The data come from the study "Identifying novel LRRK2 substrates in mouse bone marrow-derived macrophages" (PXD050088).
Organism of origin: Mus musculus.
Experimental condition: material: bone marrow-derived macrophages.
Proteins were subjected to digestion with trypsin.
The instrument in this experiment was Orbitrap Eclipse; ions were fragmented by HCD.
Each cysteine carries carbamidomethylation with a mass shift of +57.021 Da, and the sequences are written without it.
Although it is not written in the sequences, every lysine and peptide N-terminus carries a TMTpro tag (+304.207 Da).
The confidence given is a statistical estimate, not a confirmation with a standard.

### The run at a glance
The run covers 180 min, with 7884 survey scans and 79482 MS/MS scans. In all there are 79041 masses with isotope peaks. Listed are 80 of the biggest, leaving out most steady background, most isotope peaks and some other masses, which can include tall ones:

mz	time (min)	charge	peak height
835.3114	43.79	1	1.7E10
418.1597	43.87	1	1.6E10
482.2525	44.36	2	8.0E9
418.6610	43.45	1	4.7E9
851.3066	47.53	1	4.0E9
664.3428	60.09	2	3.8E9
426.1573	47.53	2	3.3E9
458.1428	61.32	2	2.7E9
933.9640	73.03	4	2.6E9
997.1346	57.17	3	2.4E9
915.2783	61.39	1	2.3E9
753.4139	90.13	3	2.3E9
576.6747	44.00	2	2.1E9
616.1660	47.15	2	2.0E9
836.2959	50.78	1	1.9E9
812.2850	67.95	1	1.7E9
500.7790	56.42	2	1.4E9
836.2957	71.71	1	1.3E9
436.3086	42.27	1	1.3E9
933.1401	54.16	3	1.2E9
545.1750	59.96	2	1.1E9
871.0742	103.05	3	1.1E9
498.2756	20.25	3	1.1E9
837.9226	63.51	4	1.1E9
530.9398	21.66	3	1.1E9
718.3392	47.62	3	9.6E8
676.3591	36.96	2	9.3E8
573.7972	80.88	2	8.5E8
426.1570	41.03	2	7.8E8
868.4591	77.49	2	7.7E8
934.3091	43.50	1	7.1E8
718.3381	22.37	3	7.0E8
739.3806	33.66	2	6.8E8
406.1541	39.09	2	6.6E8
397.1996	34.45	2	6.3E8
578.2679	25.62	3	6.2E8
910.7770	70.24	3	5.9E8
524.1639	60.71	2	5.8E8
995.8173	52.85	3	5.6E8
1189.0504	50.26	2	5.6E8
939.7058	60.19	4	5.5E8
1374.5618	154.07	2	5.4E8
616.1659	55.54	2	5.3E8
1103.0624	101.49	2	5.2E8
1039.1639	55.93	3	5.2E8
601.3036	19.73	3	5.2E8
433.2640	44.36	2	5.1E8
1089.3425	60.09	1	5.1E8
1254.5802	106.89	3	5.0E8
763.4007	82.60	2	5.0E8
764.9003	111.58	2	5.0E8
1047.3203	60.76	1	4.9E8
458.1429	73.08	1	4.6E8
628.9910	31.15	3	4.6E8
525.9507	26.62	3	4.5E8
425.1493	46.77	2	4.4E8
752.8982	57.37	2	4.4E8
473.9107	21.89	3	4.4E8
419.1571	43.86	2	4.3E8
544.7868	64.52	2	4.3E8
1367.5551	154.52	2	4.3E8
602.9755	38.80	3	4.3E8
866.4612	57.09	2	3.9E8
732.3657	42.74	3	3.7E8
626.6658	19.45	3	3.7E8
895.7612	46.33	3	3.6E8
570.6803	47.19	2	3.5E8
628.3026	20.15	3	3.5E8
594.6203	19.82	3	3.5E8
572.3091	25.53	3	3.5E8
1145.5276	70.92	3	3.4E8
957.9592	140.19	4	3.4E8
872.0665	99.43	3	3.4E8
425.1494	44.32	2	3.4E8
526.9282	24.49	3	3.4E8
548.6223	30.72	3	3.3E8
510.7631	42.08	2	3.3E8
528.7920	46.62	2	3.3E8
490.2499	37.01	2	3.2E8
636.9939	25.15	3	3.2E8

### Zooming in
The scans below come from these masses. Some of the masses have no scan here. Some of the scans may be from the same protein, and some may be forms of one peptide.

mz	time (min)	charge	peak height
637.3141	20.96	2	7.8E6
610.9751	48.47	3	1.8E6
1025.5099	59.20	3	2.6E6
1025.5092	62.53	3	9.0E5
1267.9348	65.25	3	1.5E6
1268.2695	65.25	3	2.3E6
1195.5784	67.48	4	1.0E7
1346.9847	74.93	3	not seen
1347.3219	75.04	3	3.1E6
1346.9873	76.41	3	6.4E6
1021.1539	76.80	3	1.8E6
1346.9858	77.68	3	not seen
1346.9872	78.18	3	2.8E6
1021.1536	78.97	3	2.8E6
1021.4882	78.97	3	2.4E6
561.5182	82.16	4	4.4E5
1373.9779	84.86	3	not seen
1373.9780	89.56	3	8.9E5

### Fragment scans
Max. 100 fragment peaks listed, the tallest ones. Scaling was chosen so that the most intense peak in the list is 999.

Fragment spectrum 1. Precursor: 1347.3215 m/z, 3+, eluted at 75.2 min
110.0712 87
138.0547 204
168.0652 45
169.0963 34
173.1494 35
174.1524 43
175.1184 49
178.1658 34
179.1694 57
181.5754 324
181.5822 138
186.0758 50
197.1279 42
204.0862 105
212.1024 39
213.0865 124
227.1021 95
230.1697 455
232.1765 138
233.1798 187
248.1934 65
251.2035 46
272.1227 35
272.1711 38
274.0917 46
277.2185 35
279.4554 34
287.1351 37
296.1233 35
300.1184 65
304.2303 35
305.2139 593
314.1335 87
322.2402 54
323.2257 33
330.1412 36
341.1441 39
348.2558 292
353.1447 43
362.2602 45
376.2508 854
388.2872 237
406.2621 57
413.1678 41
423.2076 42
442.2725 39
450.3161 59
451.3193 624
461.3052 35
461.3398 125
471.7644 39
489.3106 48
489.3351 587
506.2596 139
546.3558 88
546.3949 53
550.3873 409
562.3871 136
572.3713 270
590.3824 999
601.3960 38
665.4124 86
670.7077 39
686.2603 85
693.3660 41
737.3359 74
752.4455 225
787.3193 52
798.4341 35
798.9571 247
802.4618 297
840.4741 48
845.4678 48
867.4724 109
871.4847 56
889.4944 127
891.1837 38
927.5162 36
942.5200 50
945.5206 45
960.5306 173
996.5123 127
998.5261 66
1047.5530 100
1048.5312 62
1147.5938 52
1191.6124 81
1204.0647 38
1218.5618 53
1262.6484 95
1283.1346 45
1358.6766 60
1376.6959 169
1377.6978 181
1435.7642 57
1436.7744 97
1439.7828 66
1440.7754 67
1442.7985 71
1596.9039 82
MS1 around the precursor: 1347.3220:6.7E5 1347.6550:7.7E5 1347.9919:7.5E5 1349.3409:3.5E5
First choice: ALTPDSASSGANPESQEDAET(+79.97)PAKEDSDVK selected as M+1 (95%)
From: Pleckstrin homology domain-containing family O member 2 (Plekho2, Q8K124)
Assignments: int(PA) at 169.0963; int(NP) at 212.1024; int(PD) at 213.0865; int(PE) at 227.1021; int(TPD-H2O) at 296.1233; int(PDS) at 300.1184; cleaved tag at 305.2139; int(TPD) at 314.1335; int(SGAN) at 330.1412; int(NPE) at 341.1441; a1 at 348.2558; b1 at 376.2508; y1 at 451.3193; a2 at 461.3398; b2 at 489.3351; y2 at 550.3873; a3 at 562.3871; b3-H2O at 572.3713; b3 at 590.3824; int(PAK) at 601.3960; y3 at 665.4124; int(PESQED) at 686.2603; y4 at 752.4455; y9^2 at 798.9571; b5 at 802.4618; y10-H3PO4^2 at 840.4741; int(PAKED) at 845.4678; y5 at 867.4724; b6-H2O at 871.4847; b6 at 889.4944; b7-H2O at 942.5200; b7 at 960.5306; y6 at 996.5123; b8 at 1047.5530; b10 at 1191.6124; b11 at 1262.6484; y18-H3PO4^2 at 1283.1346; b12-H2O at 1358.6766; b12 at 1376.6959; b12 iso1 at 1377.6978; y9 at 1596.9039

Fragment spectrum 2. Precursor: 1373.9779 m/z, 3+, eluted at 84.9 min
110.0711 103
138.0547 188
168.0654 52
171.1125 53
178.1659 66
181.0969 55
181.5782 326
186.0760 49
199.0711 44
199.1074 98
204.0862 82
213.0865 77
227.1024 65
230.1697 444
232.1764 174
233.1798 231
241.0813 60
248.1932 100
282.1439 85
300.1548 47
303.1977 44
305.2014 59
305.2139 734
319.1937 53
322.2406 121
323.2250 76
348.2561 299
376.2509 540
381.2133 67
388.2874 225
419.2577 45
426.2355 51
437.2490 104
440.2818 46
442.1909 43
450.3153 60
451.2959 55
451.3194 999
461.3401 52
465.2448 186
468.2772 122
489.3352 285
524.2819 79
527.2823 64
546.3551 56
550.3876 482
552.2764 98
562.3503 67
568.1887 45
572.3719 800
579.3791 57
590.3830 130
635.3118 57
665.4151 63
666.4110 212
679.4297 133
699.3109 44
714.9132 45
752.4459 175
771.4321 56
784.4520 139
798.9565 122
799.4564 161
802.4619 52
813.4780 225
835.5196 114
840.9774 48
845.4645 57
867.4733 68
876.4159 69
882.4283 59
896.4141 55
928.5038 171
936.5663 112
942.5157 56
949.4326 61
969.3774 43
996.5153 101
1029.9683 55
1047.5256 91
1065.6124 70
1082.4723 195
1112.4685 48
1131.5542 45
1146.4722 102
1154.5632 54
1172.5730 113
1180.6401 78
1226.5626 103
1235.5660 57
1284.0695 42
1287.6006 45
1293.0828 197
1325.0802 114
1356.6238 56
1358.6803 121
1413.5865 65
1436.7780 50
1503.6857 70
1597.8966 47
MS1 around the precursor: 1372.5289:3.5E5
First choice: ALTPDS(+79.97)ASSGANPESQEDAET(+79.97)PAKEDSDVK selected as M+1 (20%); or ALT(+79.97)PDSASSGANPESQEDAET(+79.97)PAKEDSDVK selected as M+1 (15%); or ALTPDS(+79.97)ASSGANPES(+79.97)QEDAETPAKEDSDVK selected as M+1 (15%); or ALT(+79.97)PDSASSGANPES(+79.97)QEDAETPAKEDSDVK selected as M+1 (10%)
From: Pleckstrin homology domain-containing family O member 2 (Plekho2, Q8K124), if the peptide is right
Assignments (top candidate): cleaved tag at 305.2139; a1 at 348.2561; b1 at 376.2509; int(PESQ) at 442.1909; y1 at 451.3194; a2 at 461.3401; b2 at 489.3352; y2 at 550.3876; b3-H2O at 572.3719; b3 at 590.3830; y3 at 665.4151; y7^2 at 714.9132; y4 at 752.4459; b5-H2O at 784.4520; y9^2 at 798.9565; y9^2 iso1 at 799.4564; b5 at 802.4619; int(PAKED) at 845.4645; y5 at 867.4733; b7-H3PO4 at 942.5157; y6 at 996.5153; b12-H3PO4 at 1358.6803

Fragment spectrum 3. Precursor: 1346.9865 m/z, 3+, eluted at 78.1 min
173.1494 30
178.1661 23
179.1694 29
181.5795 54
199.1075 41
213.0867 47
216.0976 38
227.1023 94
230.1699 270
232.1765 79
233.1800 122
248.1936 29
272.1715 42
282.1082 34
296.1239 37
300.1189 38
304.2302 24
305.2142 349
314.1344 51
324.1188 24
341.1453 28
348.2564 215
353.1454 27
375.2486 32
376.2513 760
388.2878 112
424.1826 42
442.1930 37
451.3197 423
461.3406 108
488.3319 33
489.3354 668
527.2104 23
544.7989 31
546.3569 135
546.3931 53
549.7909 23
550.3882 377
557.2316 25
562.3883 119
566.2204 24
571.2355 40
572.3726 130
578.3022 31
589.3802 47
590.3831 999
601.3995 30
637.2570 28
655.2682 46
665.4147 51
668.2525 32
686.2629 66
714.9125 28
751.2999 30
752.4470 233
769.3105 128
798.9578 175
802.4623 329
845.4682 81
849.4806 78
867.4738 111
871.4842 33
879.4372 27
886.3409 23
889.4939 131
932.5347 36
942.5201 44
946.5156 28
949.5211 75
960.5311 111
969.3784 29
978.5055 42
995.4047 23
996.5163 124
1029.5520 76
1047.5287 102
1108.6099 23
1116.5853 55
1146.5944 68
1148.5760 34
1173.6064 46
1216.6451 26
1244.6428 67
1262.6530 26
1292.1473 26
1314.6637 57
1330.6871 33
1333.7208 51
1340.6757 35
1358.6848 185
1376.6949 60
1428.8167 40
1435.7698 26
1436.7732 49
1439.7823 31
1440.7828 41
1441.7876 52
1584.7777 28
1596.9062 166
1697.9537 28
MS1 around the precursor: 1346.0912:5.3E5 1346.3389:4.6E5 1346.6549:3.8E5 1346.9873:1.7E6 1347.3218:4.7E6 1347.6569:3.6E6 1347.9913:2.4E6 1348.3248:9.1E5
First choice: ALTPDSAS(+79.97)SGANPESQEDAETPAKEDSDVK (55%); or ALTPDSASS(+79.97)GANPESQEDAETPAKEDSDVK (40%)
From: Pleckstrin homology domain-containing family O member 2 (Plekho2, Q8K124)
Assignments (top candidate): int(TP) at 199.1075; int(PD) at 213.0867; int(SQ) at 216.0976; int(PE) at 227.1023; int(PDS-H2O) at 282.1082; int(TPD-H2O) at 296.1239; int(PDS) at 300.1189; cleaved tag at 305.2142; int(TPD) at 314.1344; int(NPE) at 341.1453; a1 at 348.2564; b1 at 376.2513; int(PESQ) at 442.1930; y1 at 451.3197; a2 at 461.3406; b2 at 489.3354; y2 at 550.3882; a3 at 562.3883; int(PESQE) at 571.2355; b3-H2O at 572.3726; b3 at 590.3831; int(PAK) at 601.3995; y3 at 665.4147; int(PESQED) at 686.2629; y7^2 at 714.9125; y4 at 752.4470; y9^2 at 798.9578; b5 at 802.4623; int(PAKED) at 845.4682; y10^2 at 849.4806; y5 at 867.4738; b6-H2O at 871.4842; b6 at 889.4939; a7 at 932.5347; b7-H2O at 942.5201; y12^2 at 949.5211; b7 at 960.5311; y6-H2O at 978.5055; y6 at 996.5163; b8-H3PO4 at 1029.5520; b9-H3PO4 at 1116.5853; b10-H3PO4 at 1173.6064; b11-H3PO4 at 1244.6428; y18^2 at 1292.1473; b12-H3PO4 at 1358.6848; y7 at 1428.8167; b14-H3PO4 at 1584.7777; y9 at 1596.9062; y10 at 1697.9537

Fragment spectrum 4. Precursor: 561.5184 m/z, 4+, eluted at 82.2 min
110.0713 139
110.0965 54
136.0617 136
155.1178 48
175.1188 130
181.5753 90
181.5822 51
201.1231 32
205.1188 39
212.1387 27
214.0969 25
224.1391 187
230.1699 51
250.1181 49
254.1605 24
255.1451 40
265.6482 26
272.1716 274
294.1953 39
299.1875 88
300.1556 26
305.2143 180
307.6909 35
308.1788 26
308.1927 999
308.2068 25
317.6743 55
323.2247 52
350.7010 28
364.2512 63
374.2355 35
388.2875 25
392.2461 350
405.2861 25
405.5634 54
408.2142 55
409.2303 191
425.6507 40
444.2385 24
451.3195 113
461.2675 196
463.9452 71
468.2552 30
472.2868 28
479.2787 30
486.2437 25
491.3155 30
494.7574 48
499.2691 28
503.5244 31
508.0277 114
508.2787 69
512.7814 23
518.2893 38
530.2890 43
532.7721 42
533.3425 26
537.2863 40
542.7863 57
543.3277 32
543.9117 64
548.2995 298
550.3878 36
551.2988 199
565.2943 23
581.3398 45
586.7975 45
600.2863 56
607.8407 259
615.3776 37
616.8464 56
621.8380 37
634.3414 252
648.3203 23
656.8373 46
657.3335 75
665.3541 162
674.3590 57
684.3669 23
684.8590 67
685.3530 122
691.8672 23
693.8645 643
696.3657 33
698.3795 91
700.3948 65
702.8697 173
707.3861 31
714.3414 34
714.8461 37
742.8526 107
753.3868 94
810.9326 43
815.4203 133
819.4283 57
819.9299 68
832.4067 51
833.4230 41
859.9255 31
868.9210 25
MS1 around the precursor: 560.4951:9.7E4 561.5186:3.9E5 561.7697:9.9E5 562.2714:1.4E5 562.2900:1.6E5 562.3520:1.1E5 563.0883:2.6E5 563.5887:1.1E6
First choice: SSS(+79.97)LGDLLRES(+79.97)PQHPR (75%); or SS(+79.97)SLGDLLRES(+79.97)PQHPR (20%)
From: Pleckstrin homology domain-containing family O member 2 (Plekho2, Q8K124)
Assignments (top candidate): immonium H at 110.0713; y1 at 175.1188; y3^2 at 205.1188; y2-H2O at 254.1605; y2-NH3 at 255.1451; y2 at 272.1716; cleaved tag at 305.2143; y5^2 at 317.6743; a1 at 364.2512; b1 at 392.2461; y3 at 409.2303; b2-H2O at 461.2675; b2 at 479.2787; y8-H3PO4^2 at 494.7574; y4 at 537.2863; b3-H3PO4 at 548.2995; y9-H3PO4^2 at 551.2988; y9^2 at 600.2863; y10-H3PO4^2 at 607.8407; y5 at 634.3414; y10-NH3^2 at 648.3203; y11-H3PO4^2 at 665.3541; y12-H3PO4^2 at 693.8645; y11^2 at 714.3414; y11^2 iso1 at 714.8461; y12^2 at 742.8526; y7-H3PO4 at 832.4067

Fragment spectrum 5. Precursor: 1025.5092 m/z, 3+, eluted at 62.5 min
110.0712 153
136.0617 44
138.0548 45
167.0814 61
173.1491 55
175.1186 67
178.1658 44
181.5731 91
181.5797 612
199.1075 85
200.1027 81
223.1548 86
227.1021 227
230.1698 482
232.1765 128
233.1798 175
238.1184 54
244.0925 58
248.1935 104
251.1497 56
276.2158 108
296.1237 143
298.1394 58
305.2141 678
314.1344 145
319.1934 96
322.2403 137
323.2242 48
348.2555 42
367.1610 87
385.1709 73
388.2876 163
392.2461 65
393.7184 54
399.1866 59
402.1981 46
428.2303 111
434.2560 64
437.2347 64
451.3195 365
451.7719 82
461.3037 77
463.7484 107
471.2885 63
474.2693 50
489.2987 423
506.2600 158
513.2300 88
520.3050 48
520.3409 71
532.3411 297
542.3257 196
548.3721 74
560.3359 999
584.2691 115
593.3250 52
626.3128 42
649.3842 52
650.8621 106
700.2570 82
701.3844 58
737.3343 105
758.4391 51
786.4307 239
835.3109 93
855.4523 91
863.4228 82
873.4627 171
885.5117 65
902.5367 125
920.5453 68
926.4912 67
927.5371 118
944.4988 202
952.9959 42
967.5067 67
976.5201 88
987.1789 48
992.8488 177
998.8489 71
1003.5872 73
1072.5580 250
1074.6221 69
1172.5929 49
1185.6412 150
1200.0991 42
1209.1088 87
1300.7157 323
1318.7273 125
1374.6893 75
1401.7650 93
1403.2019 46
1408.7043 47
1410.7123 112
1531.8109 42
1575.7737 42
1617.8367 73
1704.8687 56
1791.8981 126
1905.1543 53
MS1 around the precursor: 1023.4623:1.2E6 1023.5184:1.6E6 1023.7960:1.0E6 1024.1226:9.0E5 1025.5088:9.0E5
First choice: PSAPESAQLSSSETPEATPRES(+79.97)K (95%)
From: Pleckstrin homology domain-containing family O member 2 (Plekho2, Q8K124)
Assignments: int(TP) at 199.1075; int(AQ) at 200.1027; int(PE) at 227.1021; int(PES-H2O) at 296.1237; int(APE) at 298.1394; cleaved tag at 305.2141; int(PES) at 314.1344; int(SAPE) at 385.1709; int(TPEA) at 399.1866; y1 at 451.3195; y5-H3PO4^2 at 451.7719; a2 at 461.3037; b2-H2O at 471.2885; b2 at 489.2987; int(PESAQ) at 513.2300; y2-H3PO4 at 520.3409; a3 at 532.3411; b3-H2O at 542.3257; b3 at 560.3359; int(PESAQL) at 626.3128; y3-H3PO4 at 649.3842; y9-H3PO4^2 at 650.8621; y10-H3PO4^2 at 701.3844; a5 at 758.4391; b5 at 786.4307; b6-H2O at 855.4523; b6 at 873.4627; y5-H3PO4 at 902.5367; b7-H2O at 926.4912; b7 at 944.4988; y15-H3PO4^2 at 952.9959; precursor-H3PO4^3 at 992.8488; y6-H3PO4 at 1003.5872; b8 at 1072.5580; y7-H3PO4 at 1074.6221; y7 at 1172.5929; b9 at 1185.6412; y20-H3PO4^2 at 1209.1088; y9-H3PO4 at 1300.7157; y10-H3PO4 at 1401.7650; b13 at 1575.7737; y12-H3PO4 at 1617.8367; y13-H3PO4 at 1704.8687; y14-H3PO4 at 1791.8981

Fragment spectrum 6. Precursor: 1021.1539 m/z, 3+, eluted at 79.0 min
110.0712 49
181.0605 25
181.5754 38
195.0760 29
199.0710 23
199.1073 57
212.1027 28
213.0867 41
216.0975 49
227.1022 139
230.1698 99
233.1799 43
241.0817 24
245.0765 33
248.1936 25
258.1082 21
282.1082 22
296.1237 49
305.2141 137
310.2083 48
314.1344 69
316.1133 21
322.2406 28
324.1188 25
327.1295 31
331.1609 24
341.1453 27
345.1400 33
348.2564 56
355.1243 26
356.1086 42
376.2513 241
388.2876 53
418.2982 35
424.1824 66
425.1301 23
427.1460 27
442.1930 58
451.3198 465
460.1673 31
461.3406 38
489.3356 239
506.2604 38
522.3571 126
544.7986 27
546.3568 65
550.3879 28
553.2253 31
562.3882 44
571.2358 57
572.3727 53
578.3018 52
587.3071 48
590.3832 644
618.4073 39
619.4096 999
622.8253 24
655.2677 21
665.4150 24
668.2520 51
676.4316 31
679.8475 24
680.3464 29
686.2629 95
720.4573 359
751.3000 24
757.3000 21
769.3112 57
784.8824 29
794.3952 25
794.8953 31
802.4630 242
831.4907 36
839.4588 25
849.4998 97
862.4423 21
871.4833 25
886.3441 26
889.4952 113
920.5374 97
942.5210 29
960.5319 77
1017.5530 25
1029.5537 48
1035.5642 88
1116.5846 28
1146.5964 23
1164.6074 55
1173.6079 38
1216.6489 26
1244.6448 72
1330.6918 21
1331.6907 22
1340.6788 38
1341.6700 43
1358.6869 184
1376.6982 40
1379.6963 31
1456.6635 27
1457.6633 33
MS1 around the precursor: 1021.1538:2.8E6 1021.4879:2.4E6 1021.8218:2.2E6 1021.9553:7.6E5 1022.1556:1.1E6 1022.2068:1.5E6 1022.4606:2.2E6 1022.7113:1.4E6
First choice: ALTPDSAS(+79.97)SGANPESQEDAETPAK (70%); or ALTPDSASS(+79.97)GANPESQEDAETPAK (25%)
From: Pleckstrin homology domain-containing family O member 2 (Plekho2, Q8K124)
Assignments (top candidate): int(TP) at 199.1073; int(NP) at 212.1027; int(PD) at 213.0867; int(SQ) at 216.0975; int(PE) at 227.1022; int(ED) at 245.0765; int(QE) at 258.1082; int(TPD-H2O) at 296.1237; cleaved tag at 305.2141; y3^2 at 310.2083; int(TPD) at 314.1344; int(EDA) at 316.1133; int(ESQ-H2O) at 327.1295; int(NPE) at 341.1453; int(ESQ) at 345.1400; a1 at 348.2564; b1 at 376.2513; int(PESQ) at 442.1930; y1 at 451.3198; int(SQED) at 460.1673; a2 at 461.3406; b2 at 489.3356; y2 at 522.3571; a3 at 562.3882; int(PESQE) at 571.2358; b3-H2O at 572.3727; b3 at 590.3832; y3 at 619.4096; int(PESQED) at 686.2629; y4 at 720.4573; y12-H2O^2 at 794.3952; y12-H2O^2 iso1 at 794.8953; b5 at 802.4630; y5-H2O at 831.4907; y5 at 849.4998; b6-H2O at 871.4833; b6 at 889.4952; y6 at 920.5374; b7-H2O at 942.5210; b7 at 960.5319; y7-H2O at 1017.5530; b8-H3PO4 at 1029.5537; y7 at 1035.5642; b9-H3PO4 at 1116.5846; y8-H2O at 1146.5964; y8 at 1164.6074; b10-H3PO4 at 1173.6079; b11-H3PO4 at 1244.6448; b12-H3PO4 at 1358.6869; y10 at 1379.6963; b12 at 1456.6635; b12 iso1 at 1457.6633

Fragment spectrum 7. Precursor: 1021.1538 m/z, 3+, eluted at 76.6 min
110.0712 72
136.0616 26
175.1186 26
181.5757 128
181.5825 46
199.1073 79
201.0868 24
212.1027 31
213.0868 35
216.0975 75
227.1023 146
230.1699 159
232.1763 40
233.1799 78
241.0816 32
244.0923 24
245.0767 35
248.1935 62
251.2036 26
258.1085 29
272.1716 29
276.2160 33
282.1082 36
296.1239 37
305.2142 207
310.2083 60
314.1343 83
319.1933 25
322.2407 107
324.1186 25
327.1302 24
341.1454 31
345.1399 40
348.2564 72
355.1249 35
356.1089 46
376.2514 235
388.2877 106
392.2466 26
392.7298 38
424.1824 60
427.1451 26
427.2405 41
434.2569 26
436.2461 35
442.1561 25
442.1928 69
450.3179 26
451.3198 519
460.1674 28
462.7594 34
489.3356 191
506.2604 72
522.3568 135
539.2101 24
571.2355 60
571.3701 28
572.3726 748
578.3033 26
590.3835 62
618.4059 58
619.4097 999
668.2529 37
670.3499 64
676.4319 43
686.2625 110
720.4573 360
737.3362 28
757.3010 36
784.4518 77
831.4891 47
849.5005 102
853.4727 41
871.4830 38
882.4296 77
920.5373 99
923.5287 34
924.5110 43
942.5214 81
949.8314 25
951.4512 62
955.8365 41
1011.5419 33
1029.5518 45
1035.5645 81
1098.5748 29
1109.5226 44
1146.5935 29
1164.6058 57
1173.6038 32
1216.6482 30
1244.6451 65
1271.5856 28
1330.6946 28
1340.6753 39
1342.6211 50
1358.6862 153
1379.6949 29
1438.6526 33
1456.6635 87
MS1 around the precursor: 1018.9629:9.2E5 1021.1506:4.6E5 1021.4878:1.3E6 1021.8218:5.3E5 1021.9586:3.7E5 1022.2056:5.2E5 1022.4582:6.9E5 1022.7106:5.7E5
First choice: ALT(+79.97)PDSASSGANPESQEDAETPAK (99%)
From: Pleckstrin homology domain-containing family O member 2 (Plekho2, Q8K124)
Assignments: int(TP) at 199.1073; int(AE) at 201.0868; int(NP) at 212.1027; int(PD) at 213.0868; int(SQ) at 216.0975; int(PE) at 227.1023; int(ED) at 245.0767; int(QE) at 258.1085; int(PES-H2O) at 296.1239; cleaved tag at 305.2142; y3^2 at 310.2083; int(PES) at 314.1343; int(ESQ-H2O) at 327.1302; int(NPE) at 341.1454; int(ESQ) at 345.1399; a1 at 348.2564; b1 at 376.2514; int(PESQ) at 442.1928; y1 at 451.3198; int(SQED) at 460.1674; b2 at 489.3356; y2 at 522.3568; int(PESQE) at 571.2355; b3-H3PO4 at 572.3726; y3 at 619.4097; b3 at 670.3499; int(PESQED) at 686.2625; y4 at 720.4573; b5-H3PO4 at 784.4518; y5-H2O at 831.4891; y5 at 849.5005; b6-H3PO4 at 871.4830; b5 at 882.4296; y6 at 920.5373; b7-H3PO4 at 942.5214; b6-H2O at 951.4512; b8-H3PO4 at 1029.5518; y7 at 1035.5645; b8-H2O at 1109.5226; y8-H2O at 1146.5935; y8 at 1164.6058; b10-H3PO4 at 1173.6038; b11-H3PO4 at 1244.6451; b10 at 1271.5856; b11 at 1342.6211; b12-H3PO4 at 1358.6862; y10 at 1379.6949; b12-H2O at 1438.6526; b12 at 1456.6635

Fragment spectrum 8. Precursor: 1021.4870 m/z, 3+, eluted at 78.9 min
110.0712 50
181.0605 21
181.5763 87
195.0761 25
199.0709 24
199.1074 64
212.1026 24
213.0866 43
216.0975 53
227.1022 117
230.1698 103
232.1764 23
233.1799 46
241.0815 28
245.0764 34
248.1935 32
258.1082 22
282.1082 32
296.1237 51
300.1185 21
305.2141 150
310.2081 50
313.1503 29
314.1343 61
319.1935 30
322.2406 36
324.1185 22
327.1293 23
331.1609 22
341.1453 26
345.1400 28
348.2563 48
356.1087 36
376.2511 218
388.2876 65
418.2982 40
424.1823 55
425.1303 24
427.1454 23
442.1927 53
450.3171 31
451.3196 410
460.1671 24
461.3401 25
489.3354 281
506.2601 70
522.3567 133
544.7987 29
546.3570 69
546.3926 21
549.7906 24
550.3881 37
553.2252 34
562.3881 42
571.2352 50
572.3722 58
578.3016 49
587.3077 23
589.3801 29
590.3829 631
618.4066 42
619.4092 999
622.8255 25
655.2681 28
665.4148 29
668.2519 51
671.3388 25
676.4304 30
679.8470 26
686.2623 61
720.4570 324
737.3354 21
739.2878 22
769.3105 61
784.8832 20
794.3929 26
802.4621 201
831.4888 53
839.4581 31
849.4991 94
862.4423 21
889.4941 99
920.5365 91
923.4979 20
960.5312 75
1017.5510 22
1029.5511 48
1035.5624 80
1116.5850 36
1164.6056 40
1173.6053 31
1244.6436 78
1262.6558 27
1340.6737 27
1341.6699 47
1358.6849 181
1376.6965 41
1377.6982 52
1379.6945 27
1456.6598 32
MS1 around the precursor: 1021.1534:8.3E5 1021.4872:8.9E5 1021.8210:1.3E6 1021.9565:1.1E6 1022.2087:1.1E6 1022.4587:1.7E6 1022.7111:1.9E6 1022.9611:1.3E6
First choice: ALTPDSAS(+79.97)SGANPESQEDAETPAK selected as M+1 (70%); or ALTPDSASS(+79.97)GANPESQEDAETPAK selected as M+1 (25%)
From: Pleckstrin homology domain-containing family O member 2 (Plekho2, Q8K124)
Assignments (top candidate): int(TP) at 199.1074; int(NP) at 212.1026; int(PD) at 213.0866; int(SQ) at 216.0975; int(PE) at 227.1022; int(ED) at 245.0764; int(QE) at 258.1082; int(PDS-H2O) at 282.1082; int(TPD-H2O) at 296.1237; int(PDS) at 300.1185; cleaved tag at 305.2141; y3^2 at 310.2081; int(TPD) at 314.1343; int(ESQ-H2O) at 327.1293; int(NPE) at 341.1453; int(ESQ) at 345.1400; a1 at 348.2563; b1 at 376.2511; int(PESQ) at 442.1927; y1 at 451.3196; int(SQED) at 460.1671; a2 at 461.3401; b2 at 489.3354; y2 at 522.3567; a3 at 562.3881; int(PESQE) at 571.2352; b3-H2O at 572.3722; b3 at 590.3829; y3 at 619.4092; int(PESQED) at 686.2623; y4 at 720.4570; y12-H2O^2 at 794.3929; b5 at 802.4621; y5-H2O at 831.4888; y5 at 849.4991; b6 at 889.4941; y6 at 920.5365; b7 at 960.5312; y7-H2O at 1017.5510; b8-H3PO4 at 1029.5511; y7 at 1035.5624; b9-H3PO4 at 1116.5850; y8 at 1164.6056; b10-H3PO4 at 1173.6053; b11-H3PO4 at 1244.6436; b12-H3PO4 at 1358.6849; y10 at 1379.6945; b12 at 1456.6598

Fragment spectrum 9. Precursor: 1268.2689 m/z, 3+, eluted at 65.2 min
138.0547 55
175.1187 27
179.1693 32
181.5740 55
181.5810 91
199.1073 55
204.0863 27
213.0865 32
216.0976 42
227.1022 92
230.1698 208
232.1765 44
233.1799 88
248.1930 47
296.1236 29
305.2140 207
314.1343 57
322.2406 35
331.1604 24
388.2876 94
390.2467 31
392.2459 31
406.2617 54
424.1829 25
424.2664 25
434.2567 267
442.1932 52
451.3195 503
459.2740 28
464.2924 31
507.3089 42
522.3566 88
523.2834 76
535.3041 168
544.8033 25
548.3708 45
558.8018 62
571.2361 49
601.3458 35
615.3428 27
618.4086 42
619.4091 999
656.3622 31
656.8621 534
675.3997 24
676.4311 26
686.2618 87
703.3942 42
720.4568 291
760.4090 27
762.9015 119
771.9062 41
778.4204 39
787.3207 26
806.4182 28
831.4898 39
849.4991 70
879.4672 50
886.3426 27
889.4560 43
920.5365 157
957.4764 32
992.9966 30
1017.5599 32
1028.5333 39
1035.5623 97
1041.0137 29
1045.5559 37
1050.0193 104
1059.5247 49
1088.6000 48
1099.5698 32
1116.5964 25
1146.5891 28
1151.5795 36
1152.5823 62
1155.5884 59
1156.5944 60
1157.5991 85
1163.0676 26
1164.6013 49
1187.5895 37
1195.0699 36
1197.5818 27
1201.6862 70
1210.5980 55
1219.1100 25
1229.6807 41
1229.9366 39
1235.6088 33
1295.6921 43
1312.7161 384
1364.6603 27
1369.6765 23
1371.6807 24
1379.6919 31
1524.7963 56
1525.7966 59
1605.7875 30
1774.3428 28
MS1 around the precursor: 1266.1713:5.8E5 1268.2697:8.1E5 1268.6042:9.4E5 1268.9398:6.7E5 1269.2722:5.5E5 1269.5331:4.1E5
First choice: ETPAGERALT(+79.97)PDSASSGANPESQEDAETPAK selected as M+1 (99%)
From: Pleckstrin homology domain-containing family O member 2 (Plekho2, Q8K124)
Assignments: int(TP) at 199.1073; int(PD) at 213.0865; int(SQ) at 216.0976; int(PE) at 227.1022; int(PES-H2O) at 296.1236; cleaved tag at 305.2140; int(PES) at 314.1343; a1 at 406.2617; b1 at 434.2567; int(PESQ) at 442.1932; y1 at 451.3195; a2 at 507.3089; y2 at 522.3566; b7^2 at 523.2834; b2 at 535.3041; b8^2 at 558.8018; int(PESQE) at 571.2361; b9^2 at 615.3428; y3 at 619.4091; b10-H3PO4^2 at 656.8621; a4 at 675.3997; int(PESQED) at 686.2618; b4 at 703.3942; y4 at 720.4568; b5 at 760.4090; b12-H3PO4^2 at 762.9015; b13-H3PO4^2 at 806.4182; y5-H2O at 831.4898; y5 at 849.4991; b6 at 889.4560; y6 at 920.5365; b17-H3PO4^2 at 957.4764; b18-H3PO4^2 at 992.9966; y7-H2O at 1017.5599; b7-NH3 at 1028.5333; y7 at 1035.5623; b7 at 1045.5559; b19-H3PO4^2 at 1050.0193; a8 at 1088.6000; b8-NH3 at 1099.5698; b8 at 1116.5964; y8-H2O at 1146.5891; b21-H3PO4^2 at 1163.0676; y8 at 1164.6013; a9 at 1201.6862; b9 at 1229.6807; b10-H3PO4 at 1312.7161; y10 at 1379.6919; b12-H3PO4 at 1524.7963; b12-H3PO4 iso1 at 1525.7966; y12 at 1605.7875

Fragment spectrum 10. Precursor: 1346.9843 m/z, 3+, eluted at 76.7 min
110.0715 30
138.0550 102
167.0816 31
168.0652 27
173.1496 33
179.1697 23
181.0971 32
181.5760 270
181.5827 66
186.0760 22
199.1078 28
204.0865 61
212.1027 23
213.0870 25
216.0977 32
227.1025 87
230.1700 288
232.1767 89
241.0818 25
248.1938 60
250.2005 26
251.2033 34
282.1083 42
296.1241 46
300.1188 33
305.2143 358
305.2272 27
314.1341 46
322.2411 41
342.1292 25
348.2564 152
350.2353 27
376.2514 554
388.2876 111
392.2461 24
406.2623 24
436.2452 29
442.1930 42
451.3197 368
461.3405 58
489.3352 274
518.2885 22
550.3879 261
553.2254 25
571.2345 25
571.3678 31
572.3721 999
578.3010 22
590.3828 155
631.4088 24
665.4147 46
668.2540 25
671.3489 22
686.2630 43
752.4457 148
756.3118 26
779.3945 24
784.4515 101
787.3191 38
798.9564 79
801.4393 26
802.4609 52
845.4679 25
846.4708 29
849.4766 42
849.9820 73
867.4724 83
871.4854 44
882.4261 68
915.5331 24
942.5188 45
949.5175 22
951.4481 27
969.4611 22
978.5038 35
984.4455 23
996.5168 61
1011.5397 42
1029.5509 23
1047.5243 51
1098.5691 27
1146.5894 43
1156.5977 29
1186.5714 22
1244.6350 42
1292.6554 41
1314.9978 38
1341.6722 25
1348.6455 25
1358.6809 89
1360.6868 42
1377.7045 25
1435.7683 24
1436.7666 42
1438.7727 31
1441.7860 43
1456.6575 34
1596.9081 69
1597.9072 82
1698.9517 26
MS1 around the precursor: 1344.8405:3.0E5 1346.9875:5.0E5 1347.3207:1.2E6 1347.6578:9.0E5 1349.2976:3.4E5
Against scan 7, this peptide measures about 977.49 Da heavier. Recurring here: that scan's b1, b2, b5, b12 and y1. Moved by the same mass, divided by the ion's charge: scan 7's y3 to 1596.9081 (y9 here), y3^2 to 798.9564 (y9^2 here).
First choice: ALT(+79.97)PDSASSGANPESQEDAETPAKEDSDVK (55%); or ALTPDS(+79.97)ASSGANPESQEDAETPAKEDSDVK (45%)
From: Pleckstrin homology domain-containing family O member 2 (Plekho2, Q8K124)
Assignments (top candidate): int(TP-H2O) at 181.0971; int(TP) at 199.1078; int(NP) at 212.1027; int(PD) at 213.0870; int(SQ) at 216.0977; int(PE) at 227.1025; int(PDS-H2O) at 282.1083; int(PES-H2O) at 296.1241; int(PDS) at 300.1188; cleaved tag at 305.2143; int(PES) at 314.1341; a1 at 348.2564; b1 at 376.2514; int(PESQ) at 442.1930; y1 at 451.3197; a2 at 461.3405; b2 at 489.3352; y2 at 550.3879; int(PESQE) at 571.2345; b3-H3PO4 at 572.3721; y3 at 665.4147; int(PESQED) at 686.2630; y4 at 752.4457; b5-H3PO4 at 784.4515; y9^2 at 798.9564; int(PAKED) at 845.4679; y10^2 at 849.4766; y10^2 iso1 at 849.9820; y5 at 867.4724; b6-H3PO4 at 871.4854; b5 at 882.4261; b7-H3PO4 at 942.5188; y12^2 at 949.5175; b6-H2O at 951.4481; b6 at 969.4611; y6-H2O at 978.5038; y6 at 996.5168; b8-H3PO4 at 1029.5509; b11-H3PO4 at 1244.6350; b12-H3PO4 at 1358.6809; b12 at 1456.6575; y9 at 1596.9081; y9 iso1 at 1597.9072

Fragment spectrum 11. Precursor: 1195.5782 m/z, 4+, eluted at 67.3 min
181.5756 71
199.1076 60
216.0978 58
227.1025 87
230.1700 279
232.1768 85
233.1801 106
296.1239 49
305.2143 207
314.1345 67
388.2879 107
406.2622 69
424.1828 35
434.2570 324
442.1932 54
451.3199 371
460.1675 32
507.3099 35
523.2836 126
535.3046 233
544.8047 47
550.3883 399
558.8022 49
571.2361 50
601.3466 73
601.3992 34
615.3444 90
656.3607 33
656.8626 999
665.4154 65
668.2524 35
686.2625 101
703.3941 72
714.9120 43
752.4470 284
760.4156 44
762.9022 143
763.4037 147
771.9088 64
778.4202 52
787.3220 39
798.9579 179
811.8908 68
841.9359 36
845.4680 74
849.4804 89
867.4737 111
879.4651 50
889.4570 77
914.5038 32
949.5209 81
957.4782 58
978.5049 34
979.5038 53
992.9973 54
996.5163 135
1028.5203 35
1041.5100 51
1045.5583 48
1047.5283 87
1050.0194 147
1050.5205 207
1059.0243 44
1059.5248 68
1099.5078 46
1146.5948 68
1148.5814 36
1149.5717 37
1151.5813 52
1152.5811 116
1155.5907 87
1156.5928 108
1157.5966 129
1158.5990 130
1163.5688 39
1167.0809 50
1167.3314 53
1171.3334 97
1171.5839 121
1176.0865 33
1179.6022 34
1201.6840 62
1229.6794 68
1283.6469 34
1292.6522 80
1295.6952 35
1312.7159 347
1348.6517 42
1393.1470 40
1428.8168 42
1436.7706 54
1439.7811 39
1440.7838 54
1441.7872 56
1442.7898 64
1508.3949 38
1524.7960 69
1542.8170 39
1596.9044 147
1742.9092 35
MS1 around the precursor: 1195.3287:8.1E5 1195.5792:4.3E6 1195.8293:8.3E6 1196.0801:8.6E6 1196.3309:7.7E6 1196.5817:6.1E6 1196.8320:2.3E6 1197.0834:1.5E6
First choice: ETPAGERALT(+79.97)PDSASSGANPESQEDAETPAKEDSDVK (99%)
From: Pleckstrin homology domain-containing family O member 2 (Plekho2, Q8K124)
Assignments: int(TP) at 199.1076; int(SQ) at 216.0978; int(PE) at 227.1025; int(PES-H2O) at 296.1239; cleaved tag at 305.2143; int(PES) at 314.1345; a1 at 406.2622; b1 at 434.2570; int(PESQ) at 442.1932; y1 at 451.3199; int(SQED) at 460.1675; a2 at 507.3099; b7^2 at 523.2836; b2 at 535.3046; y2 at 550.3883; b8^2 at 558.8022; int(PESQE) at 571.2361; int(PAK) at 601.3992; b9^2 at 615.3444; b10-H3PO4^2 at 656.8626; y3 at 665.4154; int(PESQED) at 686.2625; b4 at 703.3941; y7^2 at 714.9120; y4 at 752.4470; b5 at 760.4156; b12-H3PO4^2 at 762.9022; b12-H3PO4^2 iso1 at 763.4037; y9^2 at 798.9579; b12^2 at 811.8908; b14-H3PO4^2 at 841.9359; int(PAKED) at 845.4680; y10^2 at 849.4804; y5 at 867.4737; b6 at 889.4570; y12^2 at 949.5209; b17-H3PO4^2 at 957.4782; y6-H2O at 978.5049; b18-H3PO4^2 at 992.9973; y6 at 996.5163; b7 at 1045.5583; b19-H3PO4^2 at 1050.0194; b19-H3PO4^2 iso1 at 1050.5205; a9 at 1201.6840; b9 at 1229.6794; y18-NH3^2 at 1283.6469; b10-H3PO4 at 1312.7159; y7 at 1428.8168; b12-H3PO4 at 1524.7960; y9 at 1596.9044

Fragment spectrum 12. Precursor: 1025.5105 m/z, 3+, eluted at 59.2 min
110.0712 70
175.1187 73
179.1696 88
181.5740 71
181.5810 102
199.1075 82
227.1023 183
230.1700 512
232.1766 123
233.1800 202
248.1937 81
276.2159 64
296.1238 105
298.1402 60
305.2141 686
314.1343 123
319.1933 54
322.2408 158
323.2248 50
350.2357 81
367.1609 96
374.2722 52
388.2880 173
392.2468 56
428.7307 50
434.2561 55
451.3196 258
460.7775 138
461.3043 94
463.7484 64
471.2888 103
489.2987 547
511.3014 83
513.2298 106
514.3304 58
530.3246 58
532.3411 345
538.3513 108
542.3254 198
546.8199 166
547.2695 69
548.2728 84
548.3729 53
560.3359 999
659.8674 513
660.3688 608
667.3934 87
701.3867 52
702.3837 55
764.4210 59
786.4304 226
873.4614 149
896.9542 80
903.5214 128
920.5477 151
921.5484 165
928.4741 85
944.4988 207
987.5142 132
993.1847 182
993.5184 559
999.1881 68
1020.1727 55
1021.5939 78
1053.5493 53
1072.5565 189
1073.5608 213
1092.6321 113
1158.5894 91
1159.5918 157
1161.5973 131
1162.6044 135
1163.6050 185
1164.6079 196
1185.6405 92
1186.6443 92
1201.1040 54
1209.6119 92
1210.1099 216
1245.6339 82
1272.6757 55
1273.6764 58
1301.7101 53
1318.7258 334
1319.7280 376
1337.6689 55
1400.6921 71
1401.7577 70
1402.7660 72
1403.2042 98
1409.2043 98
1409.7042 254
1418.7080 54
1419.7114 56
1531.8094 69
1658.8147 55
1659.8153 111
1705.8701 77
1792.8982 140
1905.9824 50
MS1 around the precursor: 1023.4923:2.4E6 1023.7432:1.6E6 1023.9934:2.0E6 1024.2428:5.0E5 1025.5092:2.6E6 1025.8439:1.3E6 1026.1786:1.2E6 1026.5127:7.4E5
The same precursor as scan 5, but 3 min earlier. A modification may sit on another residue here, which would move the fragments between the two sites. The peaks in common include scan 5's b2, b3, b5, b6, b7, b8, b9 and y1.
First choice: PSAPESAQLSSSET(+79.97)PEATPRESK (95%)
From: Pleckstrin homology domain-containing family O member 2 (Plekho2, Q8K124)
Assignments: int(PES-H2O) at 296.1238; int(APE) at 298.1402; cleaved tag at 305.2141; int(PES) at 314.1343; a1 at 374.2722; y1 at 451.3196; y5^2 at 460.7775; a2 at 461.3043; b2-H2O at 471.2888; b2 at 489.2987; y6^2 at 511.3014; int(PESAQ) at 513.2298; a3 at 532.3411; y2 at 538.3513; b3-H2O at 542.3254; y7^2 at 546.8199; b3 at 560.3359; y9^2 at 659.8674; y9^2 iso1 at 660.3688; y3 at 667.3934; y10-H3PO4^2 at 701.3867; b5 at 786.4304; b6 at 873.4614; y5-NH3 at 903.5214; y5 at 920.5477; y5 iso1 at 921.5484; b7 at 944.4988; y6 at 1021.5939; b8 at 1072.5565; b8 iso1 at 1073.5608; y7 at 1092.6321; b9 at 1185.6405; b9 iso1 at 1186.6443; b10 at 1272.6757; b10 iso1 at 1273.6764; y9-NH3 at 1301.7101; y9 at 1318.7258; y9 iso1 at 1319.7280; y10-H3PO4 at 1401.7577; y10-H3PO4 iso1 at 1402.7660; b14-H3PO4 at 1658.8147

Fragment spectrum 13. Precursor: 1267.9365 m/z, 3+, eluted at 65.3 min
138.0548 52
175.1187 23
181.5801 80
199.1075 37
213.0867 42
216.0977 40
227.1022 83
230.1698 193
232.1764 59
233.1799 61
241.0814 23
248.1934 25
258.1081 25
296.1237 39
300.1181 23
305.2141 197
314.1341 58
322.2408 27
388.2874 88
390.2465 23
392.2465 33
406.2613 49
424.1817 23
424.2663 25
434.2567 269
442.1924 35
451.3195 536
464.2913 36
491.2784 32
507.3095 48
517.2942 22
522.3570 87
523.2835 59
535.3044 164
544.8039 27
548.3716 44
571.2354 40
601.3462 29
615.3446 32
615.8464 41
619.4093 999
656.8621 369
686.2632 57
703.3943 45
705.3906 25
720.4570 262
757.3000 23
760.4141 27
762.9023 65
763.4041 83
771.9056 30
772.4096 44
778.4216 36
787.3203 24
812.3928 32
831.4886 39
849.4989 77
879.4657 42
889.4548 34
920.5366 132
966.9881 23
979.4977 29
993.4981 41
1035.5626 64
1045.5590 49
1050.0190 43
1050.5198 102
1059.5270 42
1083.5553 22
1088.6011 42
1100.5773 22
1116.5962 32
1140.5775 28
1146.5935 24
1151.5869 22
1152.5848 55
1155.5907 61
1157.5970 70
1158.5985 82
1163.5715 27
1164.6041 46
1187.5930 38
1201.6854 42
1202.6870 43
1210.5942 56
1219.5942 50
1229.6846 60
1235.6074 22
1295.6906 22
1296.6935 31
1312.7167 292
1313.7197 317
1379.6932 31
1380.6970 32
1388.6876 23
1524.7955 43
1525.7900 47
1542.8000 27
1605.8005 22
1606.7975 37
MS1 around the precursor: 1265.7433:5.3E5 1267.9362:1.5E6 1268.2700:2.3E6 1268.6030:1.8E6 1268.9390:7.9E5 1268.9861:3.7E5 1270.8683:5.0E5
Relative to scan 7, the neutral mass is about 740.35 Da heavier. Shared peaks include that scan's y2, y3, y4, y5, y6, y7, y8 and y10. Moved by the same mass: that scan's b1 to 1116.5962 (b8 here), b2 to 1229.6846 (b9 here).
First choice: ETPAGERALT(+79.97)PDSASSGANPESQEDAETPAK (95%)
From: Pleckstrin homology domain-containing family O member 2 (Plekho2, Q8K124)
Assignments: int(TP) at 199.1075; int(PD) at 213.0867; int(SQ) at 216.0977; int(PE) at 227.1022; int(QE) at 258.1081; int(PES-H2O) at 296.1237; int(PDS) at 300.1181; cleaved tag at 305.2141; int(PES) at 314.1341; a1 at 406.2613; b1 at 434.2567; int(PESQ) at 442.1924; y1 at 451.3195; a2 at 507.3095; b2-H2O at 517.2942; y2 at 522.3570; b7^2 at 523.2835; b2 at 535.3044; int(PESQE) at 571.2354; b9^2 at 615.3446; b9^2 iso1 at 615.8464; y3 at 619.4093; b10-H3PO4^2 at 656.8621; int(PESQED) at 686.2632; b4 at 703.3943; b11-H3PO4^2 at 705.3906; y4 at 720.4570; b5 at 760.4141; b12-H3PO4^2 at 762.9023; b12-H3PO4^2 iso1 at 763.4041; y5-H2O at 831.4886; y5 at 849.4989; b6 at 889.4548; y6 at 920.5366; y7 at 1035.5626; b7 at 1045.5590; b19-H3PO4^2 at 1050.0190; b19-H3PO4^2 iso1 at 1050.5198; a8 at 1088.6011; b8 at 1116.5962; y8-H2O at 1146.5935; y8 at 1164.6041; a9 at 1201.6854; a9 iso1 at 1202.6870; b9 at 1229.6846; b10-H3PO4 at 1312.7167; b10-H3PO4 iso1 at 1313.7197; y10 at 1379.6932; y10 iso1 at 1380.6970; b12-H3PO4 at 1524.7955; b12-H3PO4 iso1 at 1525.7900; y12 at 1605.8005; y12 iso1 at 1606.7975

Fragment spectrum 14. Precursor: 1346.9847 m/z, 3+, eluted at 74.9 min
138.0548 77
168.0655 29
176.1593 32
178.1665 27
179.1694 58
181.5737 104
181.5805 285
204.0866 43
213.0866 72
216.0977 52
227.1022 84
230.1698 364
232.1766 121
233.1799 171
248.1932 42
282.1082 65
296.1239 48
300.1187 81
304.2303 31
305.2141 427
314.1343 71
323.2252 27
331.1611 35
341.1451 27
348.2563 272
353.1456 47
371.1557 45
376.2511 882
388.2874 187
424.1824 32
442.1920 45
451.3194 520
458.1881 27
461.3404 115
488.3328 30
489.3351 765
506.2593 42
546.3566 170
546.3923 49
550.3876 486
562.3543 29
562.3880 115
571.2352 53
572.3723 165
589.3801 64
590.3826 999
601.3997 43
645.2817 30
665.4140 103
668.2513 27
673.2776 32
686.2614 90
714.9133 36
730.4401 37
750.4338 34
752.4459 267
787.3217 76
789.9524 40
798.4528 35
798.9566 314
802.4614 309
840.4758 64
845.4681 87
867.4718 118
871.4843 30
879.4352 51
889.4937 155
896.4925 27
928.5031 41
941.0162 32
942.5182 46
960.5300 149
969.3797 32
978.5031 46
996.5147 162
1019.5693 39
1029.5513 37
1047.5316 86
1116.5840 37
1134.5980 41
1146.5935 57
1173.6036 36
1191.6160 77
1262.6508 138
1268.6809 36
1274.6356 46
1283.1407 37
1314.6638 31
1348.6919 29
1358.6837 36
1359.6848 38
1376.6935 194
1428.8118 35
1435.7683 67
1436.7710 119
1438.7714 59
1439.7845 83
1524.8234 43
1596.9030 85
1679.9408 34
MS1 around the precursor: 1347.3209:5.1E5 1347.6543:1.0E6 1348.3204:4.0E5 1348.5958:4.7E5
Relative to scan 11, this peptide measures about 740.35 Da lighter. Recurring here: scan 11's y3, y4, y5, y6, y7, y7^2, y9 and y9^2. Shifted by that mass: scan 11's b9 to 489.3351 (b2 here).
First choice: ALTPDSASSGANPESQEDAET(+79.97)PAKEDSDVK (95%)
From: Pleckstrin homology domain-containing family O member 2 (Plekho2, Q8K124)
Assignments: int(PD) at 213.0866; int(SQ) at 216.0977; int(PE) at 227.1022; int(PDS-H2O) at 282.1082; int(TPD-H2O) at 296.1239; int(PDS) at 300.1187; cleaved tag at 305.2141; int(TPD) at 314.1343; int(NPE) at 341.1451; a1 at 348.2563; int(PDSA) at 371.1557; b1 at 376.2511; int(PESQ) at 442.1920; y1 at 451.3194; int(PDSAS) at 458.1881; a2 at 461.3404; b2 at 489.3351; y2 at 550.3876; int(KE) at 562.3543; a3 at 562.3880; int(PESQE) at 571.2352; b3-H2O at 572.3723; b3 at 590.3826; int(PAK) at 601.3997; y3 at 665.4140; int(PESQED) at 686.2614; y7^2 at 714.9133; int(PAKE) at 730.4401; y8^2 at 750.4338; y4 at 752.4459; y9-H2O^2 at 789.9524; y9^2 at 798.9566; b5 at 802.4614; y10-H3PO4^2 at 840.4758; int(PAKED) at 845.4681; y5 at 867.4718; b6-H2O at 871.4843; b6 at 889.4937; b7-H2O at 942.5182; b7 at 960.5300; y6-H2O at 978.5031; y6 at 996.5147; b8-H2O at 1029.5513; b9-H2O at 1116.5840; b9 at 1134.5980; b10-H2O at 1173.6036; b10 at 1191.6160; b11 at 1262.6508; y18-H3PO4^2 at 1283.1407; a12 at 1348.6919; b12-H2O at 1358.6837; b12-H2O iso1 at 1359.6848; b12 at 1376.6935; y7 at 1428.8118; y9 at 1596.9030; y10-H3PO4 at 1679.9408

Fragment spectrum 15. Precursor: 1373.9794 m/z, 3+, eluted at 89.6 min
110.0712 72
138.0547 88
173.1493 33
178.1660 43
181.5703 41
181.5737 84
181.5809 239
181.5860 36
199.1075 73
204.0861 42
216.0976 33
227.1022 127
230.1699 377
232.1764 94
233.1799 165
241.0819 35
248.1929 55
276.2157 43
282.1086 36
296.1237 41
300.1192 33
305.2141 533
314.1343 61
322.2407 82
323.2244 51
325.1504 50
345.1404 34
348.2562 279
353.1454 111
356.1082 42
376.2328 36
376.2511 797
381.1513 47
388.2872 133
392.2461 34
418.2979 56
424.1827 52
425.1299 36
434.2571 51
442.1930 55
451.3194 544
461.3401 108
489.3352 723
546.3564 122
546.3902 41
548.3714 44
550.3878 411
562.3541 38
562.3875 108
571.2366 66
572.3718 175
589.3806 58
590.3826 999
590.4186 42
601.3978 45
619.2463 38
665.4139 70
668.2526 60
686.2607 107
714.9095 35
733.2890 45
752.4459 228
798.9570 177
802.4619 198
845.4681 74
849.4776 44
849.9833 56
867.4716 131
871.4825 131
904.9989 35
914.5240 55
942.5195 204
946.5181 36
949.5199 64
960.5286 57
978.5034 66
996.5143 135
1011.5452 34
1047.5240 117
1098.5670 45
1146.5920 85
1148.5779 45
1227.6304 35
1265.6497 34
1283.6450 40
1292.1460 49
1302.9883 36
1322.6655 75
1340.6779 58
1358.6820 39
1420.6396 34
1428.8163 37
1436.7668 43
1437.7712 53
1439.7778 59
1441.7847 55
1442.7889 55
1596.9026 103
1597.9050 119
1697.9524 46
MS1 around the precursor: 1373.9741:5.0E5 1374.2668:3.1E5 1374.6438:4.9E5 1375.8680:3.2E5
First choice: ALTPDSAS(+79.97)S(+79.97)GANPESQEDAETPAKEDSDVK selected as M+1 (45%); or ALTPDSAS(+79.97)SGANPES(+79.97)QEDAETPAKEDSDVK selected as M+1 (20%); or ALTPDSASS(+79.97)GANPES(+79.97)QEDAETPAKEDSDVK selected as M+1 (15%); or ALTPDS(+79.97)ASS(+79.97)GANPESQEDAETPAKEDSDVK selected as M+1 (10%)
From: Pleckstrin homology domain-containing family O member 2 (Plekho2, Q8K124)
Assignments (top candidate): int(TP) at 199.1075; int(SQ) at 216.0976; int(PE) at 227.1022; int(PDS-H2O) at 282.1086; int(TPD-H2O) at 296.1237; int(PDS) at 300.1192; cleaved tag at 305.2141; int(TPD) at 314.1343; int(ESQ) at 345.1404; a1 at 348.2562; b1 at 376.2511; int(PESQ) at 442.1930; y1 at 451.3194; a2 at 461.3401; b2 at 489.3352; y2 at 550.3878; int(KE) at 562.3541; a3 at 562.3875; int(PESQE) at 571.2366; b3-H2O at 572.3718; b3 at 590.3826; int(PAK) at 601.3978; y3 at 665.4139; int(PESQED) at 686.2607; y7^2 at 714.9095; y4 at 752.4459; y9^2 at 798.9570; b5 at 802.4619; int(PAKED) at 845.4681; y10^2 at 849.4776; y10^2 iso1 at 849.9833; y5 at 867.4716; b6-H2O at 871.4825; y11-H2O^2 at 904.9989; b7-H2O at 942.5195; y12^2 at 949.5199; b7 at 960.5286; y6-H2O at 978.5034; y6 at 996.5143; y18-NH3^2 at 1283.6450; y18^2 at 1292.1460; y7 at 1428.8163; y9 at 1596.9026; y9 iso1 at 1597.9050; y10 at 1697.9524

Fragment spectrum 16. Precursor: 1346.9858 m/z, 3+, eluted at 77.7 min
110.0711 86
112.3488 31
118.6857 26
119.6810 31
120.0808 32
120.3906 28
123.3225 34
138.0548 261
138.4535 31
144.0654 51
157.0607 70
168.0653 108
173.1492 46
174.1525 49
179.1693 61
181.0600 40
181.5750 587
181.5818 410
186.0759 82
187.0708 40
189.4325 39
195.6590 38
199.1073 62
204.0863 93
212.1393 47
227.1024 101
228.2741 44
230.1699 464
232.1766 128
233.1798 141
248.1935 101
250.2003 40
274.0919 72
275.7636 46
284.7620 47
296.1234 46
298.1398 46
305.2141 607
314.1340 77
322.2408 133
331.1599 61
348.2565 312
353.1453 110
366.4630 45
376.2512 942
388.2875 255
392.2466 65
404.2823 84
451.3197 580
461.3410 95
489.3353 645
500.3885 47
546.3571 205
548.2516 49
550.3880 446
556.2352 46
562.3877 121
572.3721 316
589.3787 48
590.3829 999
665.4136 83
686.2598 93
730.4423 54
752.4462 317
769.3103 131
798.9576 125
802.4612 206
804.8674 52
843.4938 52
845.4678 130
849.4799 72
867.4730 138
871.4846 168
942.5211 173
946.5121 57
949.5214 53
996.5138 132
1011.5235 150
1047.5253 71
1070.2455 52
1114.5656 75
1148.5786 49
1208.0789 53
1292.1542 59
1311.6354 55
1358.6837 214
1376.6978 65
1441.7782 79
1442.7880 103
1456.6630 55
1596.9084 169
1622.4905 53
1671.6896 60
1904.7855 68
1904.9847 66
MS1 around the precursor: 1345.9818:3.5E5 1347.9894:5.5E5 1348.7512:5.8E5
Same precursor as scan 14, but 3 min later. A modification may sit on another residue here, which would move the fragments between the two sites. The peaks in common include that scan's y1, y2, y3, y4, y5, y6, y9 and y9^2.
First choice: ALTPDS(+79.97)ASSGANPESQEDAETPAKEDSDVK (70%); or ALTPDSAS(+79.97)SGANPESQEDAETPAKEDSDVK (15%); or ALTPDSASS(+79.97)GANPESQEDAETPAKEDSDVK (10%)
From: Pleckstrin homology domain-containing family O member 2 (Plekho2, Q8K124)
Assignments (top candidate): int(DA) at 187.0708; int(TP) at 199.1073; int(PE) at 227.1024; int(TPD-H2O) at 296.1234; cleaved tag at 305.2141; int(TPD) at 314.1340; a1 at 348.2565; b1 at 376.2512; y1 at 451.3197; a2 at 461.3410; b2 at 489.3353; y2 at 550.3880; a3 at 562.3877; b3-H2O at 572.3721; b3 at 590.3829; y3 at 665.4136; int(PESQED) at 686.2598; int(PAKE) at 730.4423; y4 at 752.4462; y9^2 at 798.9576; b5 at 802.4612; int(PAKED) at 845.4678; y10^2 at 849.4799; y5 at 867.4730; b6-H3PO4 at 871.4846; b7-H3PO4 at 942.5211; y12^2 at 949.5214; y6 at 996.5138; y18^2 at 1292.1542; b12-H3PO4 at 1358.6837; b12 at 1456.6630; y9 at 1596.9084

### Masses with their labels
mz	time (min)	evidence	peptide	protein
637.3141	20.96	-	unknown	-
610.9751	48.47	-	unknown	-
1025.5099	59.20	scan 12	PSAPESAQLSSSET(+79.97)PEATPRESK	Plekho2
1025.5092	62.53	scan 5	PSAPESAQLSSSETPEATPRES(+79.97)K	Plekho2
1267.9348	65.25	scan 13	ETPAGERALT(+79.97)PDSASSGANPESQEDAETPAK	Plekho2
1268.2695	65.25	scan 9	ETPAGERALT(+79.97)PDSASSGANPESQEDAETPAK selected as M+1	Plekho2
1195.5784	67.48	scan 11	ETPAGERALT(+79.97)PDSASSGANPESQEDAETPAKEDSDVK	Plekho2
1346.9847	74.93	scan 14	ALTPDSASSGANPESQEDAET(+79.97)PAKEDSDVK	Plekho2
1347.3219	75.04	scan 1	ALTPDSASSGANPESQEDAET(+79.97)PAKEDSDVK selected as M+1	Plekho2
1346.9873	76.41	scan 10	ALT(+79.97)PDSASSGANPESQEDAETPAKEDSDVK (site uncertain)	Plekho2
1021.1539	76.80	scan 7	ALT(+79.97)PDSASSGANPESQEDAETPAK	Plekho2
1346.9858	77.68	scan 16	ALTPDS(+79.97)ASSGANPESQEDAETPAKEDSDVK (site uncertain)	Plekho2
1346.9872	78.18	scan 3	ALTPDSAS(+79.97)SGANPESQEDAETPAKEDSDVK (site uncertain)	Plekho2
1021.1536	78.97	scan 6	ALTPDSAS(+79.97)SGANPESQEDAETPAK (site uncertain)	Plekho2
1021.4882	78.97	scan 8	ALTPDSAS(+79.97)SGANPESQEDAETPAK selected as M+1 (site uncertain)	Plekho2
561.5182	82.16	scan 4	SSS(+79.97)LGDLLRES(+79.97)PQHPR (site uncertain)	Plekho2
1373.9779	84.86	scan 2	ALTPDS(+79.97)ASSGANPESQEDAET(+79.97)PAKEDSDVK selected as M+1 (only a guess)	Plekho2, if the peptide is right
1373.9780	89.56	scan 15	ALTPDSAS(+79.97)S(+79.97)GANPESQEDAETPAKEDSDVK selected as M+1 (site uncertain)	Plekho2

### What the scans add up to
- Scans 1, 3, 4, 5, 6, 7, 8, 9, 10, 11, 12, 13, 14, 15 and 16: 6 peptides of Pleckstrin homology domain-containing family O member 2 (Plekho2, Q8K124). These scans cover residues 224-260, 283-305 and 393-408 of its 495 residues. Scan 2 may belong here too.